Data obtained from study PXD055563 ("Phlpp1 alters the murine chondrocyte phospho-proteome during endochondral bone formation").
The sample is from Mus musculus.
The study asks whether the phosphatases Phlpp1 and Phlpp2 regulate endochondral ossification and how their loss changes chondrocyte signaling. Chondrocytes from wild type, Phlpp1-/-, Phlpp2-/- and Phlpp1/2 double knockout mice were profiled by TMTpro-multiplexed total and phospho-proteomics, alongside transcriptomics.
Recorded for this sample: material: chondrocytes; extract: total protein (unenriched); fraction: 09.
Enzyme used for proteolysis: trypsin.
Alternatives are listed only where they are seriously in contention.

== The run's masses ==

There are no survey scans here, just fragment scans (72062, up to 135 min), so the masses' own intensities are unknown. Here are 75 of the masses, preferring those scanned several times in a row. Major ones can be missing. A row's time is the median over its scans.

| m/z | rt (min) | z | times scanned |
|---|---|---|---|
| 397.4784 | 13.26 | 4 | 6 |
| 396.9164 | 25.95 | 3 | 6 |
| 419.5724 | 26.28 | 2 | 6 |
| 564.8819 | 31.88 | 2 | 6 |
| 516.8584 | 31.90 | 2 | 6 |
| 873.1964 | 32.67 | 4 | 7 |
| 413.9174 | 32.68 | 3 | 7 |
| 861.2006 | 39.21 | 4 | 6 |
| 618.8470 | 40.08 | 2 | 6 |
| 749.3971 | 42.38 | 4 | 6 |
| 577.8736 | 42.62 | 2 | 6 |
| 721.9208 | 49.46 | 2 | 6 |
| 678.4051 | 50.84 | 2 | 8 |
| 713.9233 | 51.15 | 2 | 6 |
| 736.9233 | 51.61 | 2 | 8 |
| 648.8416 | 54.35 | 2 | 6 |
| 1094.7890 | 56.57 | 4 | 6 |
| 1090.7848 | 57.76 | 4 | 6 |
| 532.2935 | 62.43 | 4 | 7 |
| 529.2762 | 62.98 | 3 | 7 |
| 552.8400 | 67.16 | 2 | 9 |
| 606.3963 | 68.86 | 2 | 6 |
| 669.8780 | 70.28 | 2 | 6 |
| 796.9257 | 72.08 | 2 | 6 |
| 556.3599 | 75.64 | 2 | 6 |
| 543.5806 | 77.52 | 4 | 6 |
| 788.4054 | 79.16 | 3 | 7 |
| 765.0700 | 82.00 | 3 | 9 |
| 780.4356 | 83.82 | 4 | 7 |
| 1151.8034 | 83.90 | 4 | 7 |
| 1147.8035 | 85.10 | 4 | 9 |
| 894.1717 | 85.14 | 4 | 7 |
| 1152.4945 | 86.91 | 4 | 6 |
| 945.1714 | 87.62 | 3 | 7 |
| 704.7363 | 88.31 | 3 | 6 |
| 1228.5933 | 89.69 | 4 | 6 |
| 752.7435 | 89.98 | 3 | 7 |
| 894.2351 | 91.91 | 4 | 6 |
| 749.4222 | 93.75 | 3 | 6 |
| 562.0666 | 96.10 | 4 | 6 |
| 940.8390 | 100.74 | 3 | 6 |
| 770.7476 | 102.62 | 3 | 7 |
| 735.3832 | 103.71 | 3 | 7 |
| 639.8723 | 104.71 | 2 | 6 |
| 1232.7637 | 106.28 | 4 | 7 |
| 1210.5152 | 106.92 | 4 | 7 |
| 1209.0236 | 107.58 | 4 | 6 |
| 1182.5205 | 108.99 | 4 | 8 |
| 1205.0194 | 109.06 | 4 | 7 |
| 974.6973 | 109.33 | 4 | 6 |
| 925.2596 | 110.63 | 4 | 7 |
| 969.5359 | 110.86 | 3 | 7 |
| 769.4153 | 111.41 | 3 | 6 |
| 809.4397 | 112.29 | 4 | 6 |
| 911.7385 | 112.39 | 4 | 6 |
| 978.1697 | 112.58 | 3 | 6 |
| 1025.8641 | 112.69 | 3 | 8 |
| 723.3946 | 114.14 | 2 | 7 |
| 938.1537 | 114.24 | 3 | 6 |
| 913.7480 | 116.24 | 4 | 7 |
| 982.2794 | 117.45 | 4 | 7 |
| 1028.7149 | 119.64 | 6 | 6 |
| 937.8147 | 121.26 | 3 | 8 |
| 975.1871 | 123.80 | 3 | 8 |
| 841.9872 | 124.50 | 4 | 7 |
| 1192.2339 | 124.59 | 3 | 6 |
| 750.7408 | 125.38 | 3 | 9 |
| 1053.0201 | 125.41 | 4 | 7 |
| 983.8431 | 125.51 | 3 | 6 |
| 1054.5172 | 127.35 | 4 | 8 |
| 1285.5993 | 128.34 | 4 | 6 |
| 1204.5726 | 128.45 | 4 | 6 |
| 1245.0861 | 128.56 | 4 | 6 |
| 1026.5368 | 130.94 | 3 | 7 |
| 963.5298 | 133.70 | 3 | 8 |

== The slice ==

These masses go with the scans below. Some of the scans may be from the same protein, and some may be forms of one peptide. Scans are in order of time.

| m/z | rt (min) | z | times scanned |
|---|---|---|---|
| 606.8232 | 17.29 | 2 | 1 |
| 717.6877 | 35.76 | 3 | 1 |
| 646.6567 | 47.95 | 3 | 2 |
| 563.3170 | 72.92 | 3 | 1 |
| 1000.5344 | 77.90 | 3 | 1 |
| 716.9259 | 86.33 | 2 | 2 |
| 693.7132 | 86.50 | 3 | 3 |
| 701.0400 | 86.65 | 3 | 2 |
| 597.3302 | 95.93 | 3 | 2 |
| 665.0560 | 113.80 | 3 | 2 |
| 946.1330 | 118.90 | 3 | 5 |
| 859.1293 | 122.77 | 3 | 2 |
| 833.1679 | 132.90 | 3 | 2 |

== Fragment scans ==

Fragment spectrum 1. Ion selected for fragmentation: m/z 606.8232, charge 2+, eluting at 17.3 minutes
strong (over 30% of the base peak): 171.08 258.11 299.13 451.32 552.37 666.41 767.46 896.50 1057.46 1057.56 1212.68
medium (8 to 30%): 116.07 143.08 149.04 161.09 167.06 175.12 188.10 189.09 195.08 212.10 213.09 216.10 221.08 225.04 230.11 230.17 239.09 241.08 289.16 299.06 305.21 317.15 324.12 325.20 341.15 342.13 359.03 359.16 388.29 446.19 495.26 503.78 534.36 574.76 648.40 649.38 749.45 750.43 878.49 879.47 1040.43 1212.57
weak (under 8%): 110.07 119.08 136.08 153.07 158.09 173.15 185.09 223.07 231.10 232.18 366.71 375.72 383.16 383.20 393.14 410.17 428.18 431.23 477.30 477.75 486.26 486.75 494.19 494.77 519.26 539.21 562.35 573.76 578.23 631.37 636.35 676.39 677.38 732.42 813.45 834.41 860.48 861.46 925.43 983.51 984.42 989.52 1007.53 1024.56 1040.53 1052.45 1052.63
Likeliest peptide: STQETNTK[TMTpro] (99%)
From: Nucleolysin TIAR (Tial1, P70318)
Explained peaks: a2 at 161.09 | b2-18 at 171.08 | int(TN-28) at 188.10 | b2 at 189.09 | int(TQ-18) at 212.10 | int(ET-18) at 213.09 | int(TN) at 216.10 | int(TQ) at 230.11 | int(ET) at 231.10 | int(QE) at 258.11 | b3-18 at 299.13 | cleaved tag at 305.21 | b3 at 317.15 | int(TQE-18) at 341.15 | int(TQE) at 359.16 | y4-17^2+ at 375.72 | b4-18 at 428.18 | b4 at 446.19 | y1 at 451.32 | y6-18^2+ at 503.78 | y2-18 at 534.36 | y2 at 552.37 | y3-18 at 648.40 | y3-17 at 649.38 | y3 at 666.41 | y4-18 at 749.45 | y4-17 at 750.43 | y4 at 767.46 | y5-18 at 878.49 | y5-17 at 879.47 | y5 at 896.50 | y6-17 at 1007.53 | y6 at 1024.56

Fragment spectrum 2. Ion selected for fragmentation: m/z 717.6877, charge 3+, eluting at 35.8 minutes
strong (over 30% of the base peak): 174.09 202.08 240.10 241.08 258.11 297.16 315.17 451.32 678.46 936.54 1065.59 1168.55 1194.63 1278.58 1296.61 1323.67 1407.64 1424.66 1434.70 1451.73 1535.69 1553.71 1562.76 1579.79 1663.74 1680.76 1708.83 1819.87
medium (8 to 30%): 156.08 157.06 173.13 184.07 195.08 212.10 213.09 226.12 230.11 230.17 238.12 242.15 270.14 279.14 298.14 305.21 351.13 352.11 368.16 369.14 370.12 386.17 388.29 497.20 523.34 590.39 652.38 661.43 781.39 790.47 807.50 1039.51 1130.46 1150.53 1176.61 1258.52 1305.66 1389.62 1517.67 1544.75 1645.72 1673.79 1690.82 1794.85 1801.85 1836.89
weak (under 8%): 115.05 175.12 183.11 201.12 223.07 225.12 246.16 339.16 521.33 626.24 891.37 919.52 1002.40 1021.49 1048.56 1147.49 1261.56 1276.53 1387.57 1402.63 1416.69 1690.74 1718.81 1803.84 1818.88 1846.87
Likeliest peptide: NSLQEQQEEEEEARK[TMTpro] (99%)
From: Myosin-10 (Myh10, Q61879)
Explained peaks: int(SL-28) at 173.13 | a2 at 174.09 | int(SL-18) at 183.11 | b2-18 at 184.07 | int(SL) at 201.12 | b2 at 202.08 | int(QE-28) at 230.11 | int(QE-18) at 240.10 | int(LQ) at 242.15 | int(QE) at 258.11 | b3-18 at 297.16 | b3-17 at 298.14 | cleaved tag at 305.21 | b3 at 315.17 | int(QEQ-18) at 368.16 | int(QEQ) at 386.17 | y1 at 451.32 | y2-17 at 590.39 | y3-17 at 661.43 | y3 at 678.46 | y10-18^2+ at 781.39 | y4-17 at 790.47 | y4 at 807.50 | y5-17 at 919.52 | y5 at 936.54 | y6-17 at 1048.56 | y6 at 1065.59 | y7-18 at 1176.61 | y7 at 1194.63 | y8-18 at 1305.66 | y8 at 1323.67 | y9-17 at 1434.70 | y9 at 1451.73 | y10-17 at 1562.76 | y10 at 1579.79 | y11-18 at 1690.82 | y11 at 1708.83 | y12-18 at 1818.88 | y12-17 at 1819.87 | y12 at 1836.89

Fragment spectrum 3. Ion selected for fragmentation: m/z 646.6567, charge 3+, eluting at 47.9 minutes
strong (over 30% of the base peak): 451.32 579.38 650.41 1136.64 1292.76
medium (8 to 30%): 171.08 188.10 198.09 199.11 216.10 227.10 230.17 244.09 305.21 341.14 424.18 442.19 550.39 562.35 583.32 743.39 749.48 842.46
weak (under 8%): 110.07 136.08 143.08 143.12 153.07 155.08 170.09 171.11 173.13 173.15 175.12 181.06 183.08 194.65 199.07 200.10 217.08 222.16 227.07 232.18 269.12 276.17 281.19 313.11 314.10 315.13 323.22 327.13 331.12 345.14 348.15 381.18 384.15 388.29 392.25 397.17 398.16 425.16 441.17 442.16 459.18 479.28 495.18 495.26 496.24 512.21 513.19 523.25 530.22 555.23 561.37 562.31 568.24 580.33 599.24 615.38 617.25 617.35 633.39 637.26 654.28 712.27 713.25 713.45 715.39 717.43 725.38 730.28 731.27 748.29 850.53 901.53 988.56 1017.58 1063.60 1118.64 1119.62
Likeliest peptide: NTDQASMPENTVAQK[TMTpro] (99%)
From: Myosin-10 (Myh10, Q61879)
Explained peaks: a2 at 188.10 | b2-18 at 198.09 | b2-17 at 199.07 | b2 at 216.10 | cleaved tag at 305.21 | b3-18 at 313.11 | b3-17 at 314.10 | int(DQA) at 315.13 | int(TDQ-18) at 327.13 | b3 at 331.12 | int(PEN) at 341.14 | int(TDQ) at 345.14 | b4-18 at 441.17 | b4-17 at 442.16 | int(PENT) at 442.19 | y1 at 451.32 | b4 at 459.18 | b5-18 at 512.21 | b5-17 at 513.19 | b5 at 530.22 | y2-18 at 561.37 | y2-17 at 562.35 | y2 at 579.38 | b6-18 at 599.24 | b6 at 617.25 | y3-17 at 633.39 | y3 at 650.41 | b7-18 at 730.28 | b7-17 at 731.27 | b7 at 748.29 | y4 at 749.48 | y5 at 850.53

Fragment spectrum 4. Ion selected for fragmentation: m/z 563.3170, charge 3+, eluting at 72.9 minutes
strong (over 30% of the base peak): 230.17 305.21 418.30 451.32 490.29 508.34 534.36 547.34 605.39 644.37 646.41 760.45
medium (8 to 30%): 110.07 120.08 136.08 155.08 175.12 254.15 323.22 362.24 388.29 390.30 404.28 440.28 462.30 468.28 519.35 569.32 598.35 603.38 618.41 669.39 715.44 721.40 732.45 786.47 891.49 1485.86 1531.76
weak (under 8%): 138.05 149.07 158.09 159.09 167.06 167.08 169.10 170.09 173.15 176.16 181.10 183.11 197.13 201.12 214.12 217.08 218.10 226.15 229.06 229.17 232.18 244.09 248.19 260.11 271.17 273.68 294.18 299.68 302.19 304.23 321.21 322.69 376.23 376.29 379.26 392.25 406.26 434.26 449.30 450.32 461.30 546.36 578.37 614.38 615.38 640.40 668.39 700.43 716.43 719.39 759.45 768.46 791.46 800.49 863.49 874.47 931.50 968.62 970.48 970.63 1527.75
Likeliest peptide: [TMTpro]-LEVNMQAM[Oxidation]K[TMTpro] (99%)
From: Myosin-10 (Myh10, Q61879)
Explained peaks: y2^2+ at 299.68 | cleaved tag at 305.21 | a1 at 390.30 | b1 at 418.30 | y1 at 451.32 | a2 at 519.35 | y2-64 at 534.36 | b2 at 547.34 | y2 at 598.35 | y3-64 at 605.39 | a3 at 618.41 | b3 at 646.41 | y3 at 669.39 | a4 at 732.45 | b4 at 760.45 | a5 at 863.49 | b5-17 at 874.47 | b5 at 891.49

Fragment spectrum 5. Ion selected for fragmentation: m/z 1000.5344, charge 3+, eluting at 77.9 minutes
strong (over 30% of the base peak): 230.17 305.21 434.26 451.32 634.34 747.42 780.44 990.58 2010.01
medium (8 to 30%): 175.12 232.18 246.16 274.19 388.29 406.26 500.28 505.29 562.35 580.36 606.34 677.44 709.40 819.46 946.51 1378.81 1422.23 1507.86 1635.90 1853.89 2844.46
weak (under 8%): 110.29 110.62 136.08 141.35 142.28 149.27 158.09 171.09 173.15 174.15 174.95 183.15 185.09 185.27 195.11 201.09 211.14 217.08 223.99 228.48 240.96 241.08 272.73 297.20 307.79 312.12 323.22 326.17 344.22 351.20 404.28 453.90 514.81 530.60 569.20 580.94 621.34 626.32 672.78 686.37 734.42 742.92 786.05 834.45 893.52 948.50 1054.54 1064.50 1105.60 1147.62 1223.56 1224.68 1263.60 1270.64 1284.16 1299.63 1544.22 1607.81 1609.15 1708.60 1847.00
Likeliest peptide: [TMTpro]-EAELAQK[TMTpro]EEEEDPLAEEK[TMTpro] (99%)
From: U2 small nuclear ribonucleoprotein auxiliary factor 35 kDa subunit-related protein 2 (Zrsr2, Q62377)
Explained peaks: int(PL-28) at 183.15 | int(AE) at 201.09 | int(PL) at 211.14 | cleaved tag at 305.21 | int(DPL) at 326.17 | a1 at 406.26 | b1 at 434.26 | y1 at 451.32 | b2 at 505.29 | y2-18 at 562.35 | y2 at 580.36 | a3 at 606.34 | b3 at 634.34 | y3 at 709.40 | b4 at 747.42 | y4 at 780.44 | y5 at 893.52 | b6 at 946.51 | y6 at 990.58 | y7 at 1105.60 | b7 at 1378.81 | b8 at 1507.86 | b12 at 2010.01

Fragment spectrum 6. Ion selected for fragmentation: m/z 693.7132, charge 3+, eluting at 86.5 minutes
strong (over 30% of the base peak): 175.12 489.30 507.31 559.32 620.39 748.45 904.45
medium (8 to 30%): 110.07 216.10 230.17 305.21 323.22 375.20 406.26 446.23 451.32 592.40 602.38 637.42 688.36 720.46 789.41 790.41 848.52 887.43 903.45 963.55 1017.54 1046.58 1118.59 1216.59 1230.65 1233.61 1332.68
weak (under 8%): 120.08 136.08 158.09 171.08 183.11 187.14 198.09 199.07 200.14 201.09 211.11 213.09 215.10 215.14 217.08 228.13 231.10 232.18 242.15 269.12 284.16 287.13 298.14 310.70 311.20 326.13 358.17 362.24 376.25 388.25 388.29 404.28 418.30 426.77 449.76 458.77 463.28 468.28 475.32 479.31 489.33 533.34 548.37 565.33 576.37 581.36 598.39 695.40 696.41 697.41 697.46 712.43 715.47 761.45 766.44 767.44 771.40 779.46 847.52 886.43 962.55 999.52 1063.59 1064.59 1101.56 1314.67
Likeliest peptide: [TMTpro]-TTLQVDTLNTELAAER (99%)
From: Myosin-10 (Myh10, Q61879)
Explained peaks: y1-17 at 158.09 | y1 at 175.12 | int(TL-28) at 187.14 | int(NT-18) at 198.09 | int(DT-18) at 199.07 | int(QV-28) at 200.14 | int(AE) at 201.09 | int(TE-18) at 213.09 | int(VD) at 215.10 | int(TL) at 215.14 | int(NT) at 216.10 | int(DT) at 217.08 | int(QV) at 228.13 | int(TE) at 231.10 | int(LQ) at 242.15 | y2-17 at 287.13 | cleaved tag at 305.21 | y3-17 at 358.17 | y3 at 375.20 | b1 at 406.26 | y4 at 446.23 | a2 at 479.31 | b2-18 at 489.30 | b2 at 507.31 | y5 at 559.32 | a3 at 592.40 | b3-18 at 602.38 | b3 at 620.39 | y6 at 688.36 | a4 at 720.46 | b4 at 748.45 | y7-18 at 771.40 | y7 at 789.41 | b5 at 847.52 | y8-17 at 886.43 | y8 at 903.45 | b6 at 962.55 | y9-17 at 999.52 | b7 at 1063.59

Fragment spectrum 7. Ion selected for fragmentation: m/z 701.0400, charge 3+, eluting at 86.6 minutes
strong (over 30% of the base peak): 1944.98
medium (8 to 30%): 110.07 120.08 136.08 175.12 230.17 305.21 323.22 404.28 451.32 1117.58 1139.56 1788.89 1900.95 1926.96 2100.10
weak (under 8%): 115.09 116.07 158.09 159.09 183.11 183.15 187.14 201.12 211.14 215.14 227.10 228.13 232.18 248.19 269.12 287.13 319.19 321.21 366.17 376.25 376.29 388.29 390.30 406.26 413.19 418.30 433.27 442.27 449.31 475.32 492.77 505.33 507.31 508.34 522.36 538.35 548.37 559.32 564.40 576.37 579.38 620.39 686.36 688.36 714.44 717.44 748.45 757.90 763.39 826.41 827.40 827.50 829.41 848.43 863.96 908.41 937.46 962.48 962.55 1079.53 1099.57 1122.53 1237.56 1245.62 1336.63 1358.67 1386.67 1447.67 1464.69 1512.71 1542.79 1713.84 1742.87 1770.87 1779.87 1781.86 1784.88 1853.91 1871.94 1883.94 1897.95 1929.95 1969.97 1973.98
Relative to scan 6, the neutral mass is about 21.98 Da heavier. The peaks in common include that scan's b1, b2, b3, b4, y1, y5 and y6.
Likeliest peptide: [TMTpro]-TTLQVDTLNTELAAER with a sodium ion in place of a proton (+21.982 Da) (unlocalised) (90%)
From: Myosin-10 (Myh10, Q61879)
Explained peaks: y1-17 at 158.09 | y1 at 175.12 | y2-17 at 287.13 | cleaved tag at 305.21 | b1 at 406.26 | b2 at 507.31 | y5 at 559.32 | b3 at 620.39 | y6 at 688.36 | b4 at 748.45 | y15^2+ at 848.43 | y10-18 at 1099.57 | y10 at 1117.58 | y11-17 at 1237.56 | y12-17 at 1336.63 | y13-17 at 1464.69 | b11 at 1542.79

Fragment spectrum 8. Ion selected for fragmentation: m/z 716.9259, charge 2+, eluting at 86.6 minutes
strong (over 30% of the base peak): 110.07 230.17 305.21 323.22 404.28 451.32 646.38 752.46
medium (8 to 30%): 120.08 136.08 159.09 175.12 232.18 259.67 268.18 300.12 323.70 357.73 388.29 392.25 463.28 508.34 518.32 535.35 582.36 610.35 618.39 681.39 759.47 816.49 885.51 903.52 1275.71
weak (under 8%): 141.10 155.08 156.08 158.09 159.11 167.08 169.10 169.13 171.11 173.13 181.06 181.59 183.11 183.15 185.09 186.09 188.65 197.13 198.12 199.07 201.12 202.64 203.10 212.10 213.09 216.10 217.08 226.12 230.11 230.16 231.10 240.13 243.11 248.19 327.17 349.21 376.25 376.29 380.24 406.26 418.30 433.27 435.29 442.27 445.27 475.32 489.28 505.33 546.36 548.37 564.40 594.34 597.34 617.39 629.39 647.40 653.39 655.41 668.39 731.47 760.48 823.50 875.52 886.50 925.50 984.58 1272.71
Likeliest peptide: [TMTpro]-SAFAPFGK[TMTpro] (99%)
From: Nucleolysin TIAR (Tial1, P70318)
Explained peaks: imm F at 120.08 | cleaved tag at 305.21 | b1 at 392.25 | a2 at 435.29 | b2-18 at 445.27 | y1 at 451.32 | b2 at 463.28 | y2 at 508.34 | a3 at 582.36 | b3 at 610.35 | a4 at 653.39 | y3 at 655.41 | b4 at 681.39 | y4 at 752.46 | y5 at 823.50 | b6 at 925.50

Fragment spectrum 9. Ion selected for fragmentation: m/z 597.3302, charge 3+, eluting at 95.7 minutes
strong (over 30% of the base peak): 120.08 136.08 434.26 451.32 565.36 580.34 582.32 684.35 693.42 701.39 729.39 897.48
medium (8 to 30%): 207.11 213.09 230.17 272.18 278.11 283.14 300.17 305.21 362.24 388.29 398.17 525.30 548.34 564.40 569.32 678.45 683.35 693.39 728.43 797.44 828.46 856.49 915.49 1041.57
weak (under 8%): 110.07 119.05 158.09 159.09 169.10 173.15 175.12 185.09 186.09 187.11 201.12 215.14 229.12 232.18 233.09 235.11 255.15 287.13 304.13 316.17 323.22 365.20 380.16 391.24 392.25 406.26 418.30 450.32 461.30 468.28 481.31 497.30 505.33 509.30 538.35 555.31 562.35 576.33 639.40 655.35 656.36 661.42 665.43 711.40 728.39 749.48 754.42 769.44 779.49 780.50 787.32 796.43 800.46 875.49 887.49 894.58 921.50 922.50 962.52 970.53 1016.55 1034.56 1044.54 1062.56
Likeliest peptide: [TMTpro]-GYGFVSFYNK[TMTpro] (99%)
From: Nucleolysin TIAR (Tial1, P70318)
Explained peaks: imm F at 120.08 | imm Y at 136.08 | int(VS-18) at 169.10 | int(VS) at 187.11 | int(SF-28) at 207.11 | int(SF) at 235.11 | int(YN) at 278.11 | cleaved tag at 305.21 | b1 at 362.24 | y1 at 451.32 | a2 at 497.30 | b2 at 525.30 | y2-17 at 548.34 | y2 at 565.36 | b3 at 582.32 | a4 at 701.39 | y3-17 at 711.40 | y3 at 728.43 | b4 at 729.39 | a5 at 800.46 | b5 at 828.46 | y4 at 875.49 | a6 at 887.49 | b6-18 at 897.48 | b6 at 915.49 | y5 at 962.52 | a7 at 1034.56 | b7-18 at 1044.54 | b7 at 1062.56

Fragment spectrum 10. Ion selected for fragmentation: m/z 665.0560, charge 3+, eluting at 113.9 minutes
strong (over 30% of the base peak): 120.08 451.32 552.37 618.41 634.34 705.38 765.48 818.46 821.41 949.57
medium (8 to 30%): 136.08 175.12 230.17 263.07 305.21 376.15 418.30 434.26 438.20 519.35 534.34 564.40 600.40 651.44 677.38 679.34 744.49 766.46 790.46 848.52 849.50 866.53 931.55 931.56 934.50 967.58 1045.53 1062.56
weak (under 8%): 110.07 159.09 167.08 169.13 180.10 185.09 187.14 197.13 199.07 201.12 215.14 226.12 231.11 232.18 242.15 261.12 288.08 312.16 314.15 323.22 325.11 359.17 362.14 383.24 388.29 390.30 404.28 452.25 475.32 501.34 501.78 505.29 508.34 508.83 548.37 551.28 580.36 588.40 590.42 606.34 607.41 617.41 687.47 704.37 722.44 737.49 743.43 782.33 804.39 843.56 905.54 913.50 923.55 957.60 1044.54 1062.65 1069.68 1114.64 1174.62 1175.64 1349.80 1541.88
Likeliest peptide: [TMTpro]-LTVFTTLM[Oxidation]DVTK[TMTpro] (99%)
From: Acid ceramidase (Asah1, Q9WV54)
Explained peaks: imm F at 120.08 | int(TL-28) at 187.14 | int(TL-18) at 197.13 | int(TV) at 201.12 | int(TL) at 215.14 | int(LM[Oxidation]) at 261.12 | int(M[Oxidation]D) at 263.07 | cleaved tag at 305.21 | int(M[Oxidation]DV) at 362.14 | int(LM[Oxidation]D) at 376.15 | a1 at 390.30 | b1 at 418.30 | y1 at 451.32 | b2-18 at 501.34 | b2 at 519.35 | y2 at 552.37 | a3 at 590.42 | b3-18 at 600.40 | b3 at 618.41 | y3 at 651.44 | a4 at 737.49 | b4 at 765.48 | y4 at 766.46 | b5-18 at 848.52 | y5-64 at 849.50 | b5 at 866.53 | y5 at 913.50 | b6-18 at 949.57 | b6 at 967.58 | b7-18 at 1062.65

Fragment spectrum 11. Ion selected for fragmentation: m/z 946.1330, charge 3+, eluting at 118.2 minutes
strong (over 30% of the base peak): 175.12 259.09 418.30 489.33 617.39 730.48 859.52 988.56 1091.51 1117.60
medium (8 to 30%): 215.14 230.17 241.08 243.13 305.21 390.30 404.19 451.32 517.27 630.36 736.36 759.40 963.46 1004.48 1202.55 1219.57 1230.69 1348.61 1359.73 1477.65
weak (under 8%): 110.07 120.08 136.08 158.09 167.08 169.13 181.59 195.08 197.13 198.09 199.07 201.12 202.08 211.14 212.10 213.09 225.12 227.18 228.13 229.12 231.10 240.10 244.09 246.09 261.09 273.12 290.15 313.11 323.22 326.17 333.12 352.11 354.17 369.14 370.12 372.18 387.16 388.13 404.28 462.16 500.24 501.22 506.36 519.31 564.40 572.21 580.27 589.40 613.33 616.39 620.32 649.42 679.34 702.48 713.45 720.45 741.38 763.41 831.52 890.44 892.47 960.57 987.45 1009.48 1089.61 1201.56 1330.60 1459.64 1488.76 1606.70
Likeliest peptide: [TMTpro]-IAQLEEELEEEQSNMELLNDR (99%)
From: Myosin-10 (Myh10, Q61879)
Explained peaks: y1-17 at 158.09 | y1 at 175.12 | int(SN) at 202.08 | int(LE-28) at 215.14 | int(LE-18) at 225.12 | int(LL) at 227.18 | int(LN) at 228.13 | int(EE-28) at 231.10 | int(EE-18) at 241.08 | int(LE) at 243.13 | int(NM) at 246.09 | int(EE) at 259.09 | int(ME) at 261.09 | y2-17 at 273.12 | y2 at 290.15 | cleaved tag at 305.21 | int(SNM) at 333.12 | int(LEE-18) at 354.17 | int(EEE-18) at 370.12 | int(LEE) at 372.18 | y3-17 at 387.16 | int(EEE) at 388.13 | a1 at 390.30 | y3 at 404.19 | b1 at 418.30 | int(SNME) at 462.16 | b2 at 489.33 | y4-17 at 500.24 | int(LEEE) at 501.22 | y4 at 517.27 | a3 at 589.40 | y5-17 at 613.33 | b3 at 617.39 | y5 at 630.36 | a4 at 702.48 | b4-17 at 713.45 | b4 at 730.48 | y6-18 at 741.38 | y6 at 759.40 | a5 at 831.52 | b5 at 859.52 | y7 at 890.44 | a6 at 960.57 | y8-17 at 987.45 | b6 at 988.56 | y8 at 1004.48 | a7 at 1089.61 | y9 at 1091.51 | b7 at 1117.60 | y10-18 at 1201.56 | y10-17 at 1202.55 | y10 at 1219.57 | b8 at 1230.69 | y11-18 at 1330.60 | y11 at 1348.61 | b9 at 1359.73 | y12-18 at 1459.64 | y12 at 1477.65 | b10 at 1488.76 | y13 at 1606.70

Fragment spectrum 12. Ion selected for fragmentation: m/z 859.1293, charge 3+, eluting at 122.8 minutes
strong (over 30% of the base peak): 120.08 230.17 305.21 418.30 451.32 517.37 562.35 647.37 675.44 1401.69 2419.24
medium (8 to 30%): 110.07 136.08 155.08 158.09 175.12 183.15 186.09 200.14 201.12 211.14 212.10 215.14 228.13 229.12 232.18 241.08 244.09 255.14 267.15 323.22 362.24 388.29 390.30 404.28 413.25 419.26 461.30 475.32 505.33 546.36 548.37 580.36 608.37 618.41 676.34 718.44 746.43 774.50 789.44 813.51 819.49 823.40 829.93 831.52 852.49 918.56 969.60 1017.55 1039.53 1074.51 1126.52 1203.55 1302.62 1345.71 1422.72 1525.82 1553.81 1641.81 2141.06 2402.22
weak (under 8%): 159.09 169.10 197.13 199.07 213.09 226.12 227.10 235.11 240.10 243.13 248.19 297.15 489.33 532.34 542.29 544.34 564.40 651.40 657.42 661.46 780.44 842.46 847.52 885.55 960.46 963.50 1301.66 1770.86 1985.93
Likeliest peptide: [TMTpro]-LQNELDNVSTLLEEAEK[TMTpro] plus a sodium ion in place of a proton (+21.982 Da), site not determined (90%)
From: Myosin-10 (Myh10, Q61879)
Explained peaks: cleaved tag at 305.21 | a1 at 390.30 | b1 at 418.30 | y1 at 451.32 | b2 at 546.36 | y2-18 at 562.35 | y2 at 580.36 | y3 at 651.40 | y4 at 780.44 | b4 at 789.44 | b6 at 1017.55 | y9 at 1345.71 | y16-17 at 2141.06

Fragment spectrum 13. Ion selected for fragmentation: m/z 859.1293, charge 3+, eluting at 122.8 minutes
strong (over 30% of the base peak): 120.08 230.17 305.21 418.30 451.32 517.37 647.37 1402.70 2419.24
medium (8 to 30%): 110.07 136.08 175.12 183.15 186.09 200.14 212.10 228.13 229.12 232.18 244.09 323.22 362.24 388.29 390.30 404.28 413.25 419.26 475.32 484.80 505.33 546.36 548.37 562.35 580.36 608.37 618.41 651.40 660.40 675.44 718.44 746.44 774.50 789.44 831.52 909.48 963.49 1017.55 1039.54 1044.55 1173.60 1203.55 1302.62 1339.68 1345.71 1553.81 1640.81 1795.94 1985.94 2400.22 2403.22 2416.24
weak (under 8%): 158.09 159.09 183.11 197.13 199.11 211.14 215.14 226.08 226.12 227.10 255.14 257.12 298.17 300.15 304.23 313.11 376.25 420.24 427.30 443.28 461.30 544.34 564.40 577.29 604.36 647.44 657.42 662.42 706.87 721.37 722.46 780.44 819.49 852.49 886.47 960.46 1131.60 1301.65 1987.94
Likeliest peptide: not identified

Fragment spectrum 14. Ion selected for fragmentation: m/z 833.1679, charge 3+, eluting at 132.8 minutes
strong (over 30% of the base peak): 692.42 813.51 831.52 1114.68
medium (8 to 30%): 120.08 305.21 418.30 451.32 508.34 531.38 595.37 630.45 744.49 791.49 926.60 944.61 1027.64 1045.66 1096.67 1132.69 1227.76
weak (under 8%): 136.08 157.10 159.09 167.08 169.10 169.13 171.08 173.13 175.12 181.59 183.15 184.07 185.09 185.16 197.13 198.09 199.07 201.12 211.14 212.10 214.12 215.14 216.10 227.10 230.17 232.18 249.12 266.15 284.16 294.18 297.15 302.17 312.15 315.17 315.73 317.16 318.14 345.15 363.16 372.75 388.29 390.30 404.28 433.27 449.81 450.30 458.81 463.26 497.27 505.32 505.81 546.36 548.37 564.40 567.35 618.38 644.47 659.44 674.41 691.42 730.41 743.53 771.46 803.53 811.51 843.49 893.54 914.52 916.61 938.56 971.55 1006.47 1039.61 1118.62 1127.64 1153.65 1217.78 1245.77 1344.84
Likeliest peptide: [TMTpro]-ILVNSITSLVNTFVPSGK[TMTpro] (99%)
From: Acid ceramidase (Asah1, Q9WV54)
Explained peaks: imm F at 120.08 | int(PS-28) at 157.10 | int(PS-18) at 167.08 | int(VP-28) at 169.13 | int(SI-28) at 173.13 | int(PS) at 185.09 | int(VP) at 197.13 | int(NT-18) at 198.09 | int(SI) at 201.12 | int(VN) at 214.12 | int(IT) at 215.14 | int(NT) at 216.10 | int(TF) at 249.12 | int(VPS-18) at 266.15 | int(VPS) at 284.16 | int(NSI-18) at 297.15 | int(SIT) at 302.17 | cleaved tag at 305.21 | int(NSI) at 315.17 | int(NTF-18) at 345.15 | int(NTF) at 363.16 | a1 at 390.30 | b1 at 418.30 | y1 at 451.32 | y2 at 508.34 | b2 at 531.38 | y3 at 595.37 | b3 at 630.45 | y4-18 at 674.41 | y4 at 692.42 | b4 at 744.49 | y5 at 791.49 | a5 at 803.53 | b5-18 at 813.51 | b5 at 831.52 | a6 at 916.61 | b6-18 at 926.60 | y6 at 938.56 | b6 at 944.61 | b7-18 at 1027.64 | y7 at 1039.61 | b7 at 1045.66 | b8-18 at 1114.68 | b8 at 1132.69 | y8 at 1153.65 | a9 at 1217.78 | b9-18 at 1227.76 | b9 at 1245.77 | b10 at 1344.84

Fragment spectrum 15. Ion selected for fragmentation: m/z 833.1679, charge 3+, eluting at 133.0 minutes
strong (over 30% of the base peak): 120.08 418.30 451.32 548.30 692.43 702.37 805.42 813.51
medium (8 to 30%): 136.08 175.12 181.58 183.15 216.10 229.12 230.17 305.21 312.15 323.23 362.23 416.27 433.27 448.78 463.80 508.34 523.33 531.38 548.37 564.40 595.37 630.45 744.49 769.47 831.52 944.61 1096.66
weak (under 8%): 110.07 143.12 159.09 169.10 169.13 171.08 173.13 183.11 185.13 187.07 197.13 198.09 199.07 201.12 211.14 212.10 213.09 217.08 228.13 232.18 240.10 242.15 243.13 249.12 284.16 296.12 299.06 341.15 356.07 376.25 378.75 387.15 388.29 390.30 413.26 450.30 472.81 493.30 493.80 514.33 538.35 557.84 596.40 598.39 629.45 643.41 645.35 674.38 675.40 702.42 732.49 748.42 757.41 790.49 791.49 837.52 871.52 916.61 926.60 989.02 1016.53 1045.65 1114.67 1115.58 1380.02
Same precursor as scan 14 and at about the same time. Shared peaks include that scan's b5, b6, b7, y1, y2, y3, y4 and y5.
Likeliest peptide: [TMTpro]-ILVNSITSLVNTFVPSGK[TMTpro] (99%)
From: Acid ceramidase (Asah1, Q9WV54)
Explained peaks: imm F at 120.08 | int(VPS) at 284.16 | cleaved tag at 305.21 | a1 at 390.30 | b1 at 418.30 | y1 at 451.32 | y2 at 508.34 | b2 at 531.38 | y3 at 595.37 | b3 at 630.45 | y4-17 at 675.40 | y4 at 692.43 | b4 at 744.49 | y5 at 791.49 | b5-18 at 813.51 | b5 at 831.52 | a6 at 916.61 | b6-18 at 926.60 | b6 at 944.61 | b7 at 1045.65 | b8-18 at 1114.67

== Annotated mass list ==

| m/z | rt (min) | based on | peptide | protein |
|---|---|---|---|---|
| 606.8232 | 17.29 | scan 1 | STQETNTK[TMTpro] | Tial1 |
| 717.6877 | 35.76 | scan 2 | NSLQEQQEEEEEARK[TMTpro] | Myh10 |
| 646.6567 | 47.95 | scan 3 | NTDQASMPENTVAQK[TMTpro] | Myh10 |
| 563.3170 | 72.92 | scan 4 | [TMTpro]-LEVNMQAM[Oxidation]K[TMTpro] | Myh10 |
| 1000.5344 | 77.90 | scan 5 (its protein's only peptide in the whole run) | [TMTpro]-EAELAQK[TMTpro]EEEEDPLAEEK[TMTpro] | Zrsr2 (rests on one peptide) |
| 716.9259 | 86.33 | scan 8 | [TMTpro]-SAFAPFGK[TMTpro] | Tial1 |
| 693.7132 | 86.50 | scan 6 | [TMTpro]-TTLQVDTLNTELAAER | Myh10 |
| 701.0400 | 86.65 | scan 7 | [TMTpro]-TTLQVDTLNTELAAER plus a sodium ion in place of a proton (+21.982 Da), site not determined | Myh10 |
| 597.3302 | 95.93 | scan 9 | [TMTpro]-GYGFVSFYNK[TMTpro] | Tial1 |
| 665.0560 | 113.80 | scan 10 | [TMTpro]-LTVFTTLM[Oxidation]DVTK[TMTpro] | Asah1 |
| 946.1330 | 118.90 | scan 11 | [TMTpro]-IAQLEEELEEEQSNMELLNDR | Myh10 |
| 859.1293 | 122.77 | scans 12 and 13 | [TMTpro]-LQNELDNVSTLLEEAEK[TMTpro] + a sodium ion in place of a proton (+21.982 Da) (site open) | Myh10 |
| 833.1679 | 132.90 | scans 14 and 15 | [TMTpro]-ILVNSITSLVNTFVPSGK[TMTpro] | Asah1 |

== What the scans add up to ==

- Scans 1, 8 and 9: 3 peptides of Nucleolysin TIAR (Tial1, P70318). These scans cover residues 132-139, 156-165 and 199-206 of its 392 residues.
- Scans 2, 3, 4, 6, 7, 11 and 12: 6 peptides of Myosin-10 (Myh10, Q61879). These scans cover residues 366-380, 1285-1301, 1346-1360, 1565-1573, 1738-1758 and 1762-1777 of its 1976 residues.
- Scans 10, 14 and 15: 2 peptides of Acid ceramidase (Asah1, Q9WV54). These scans cover residues 74-91 and 366-377 of its 394 residues.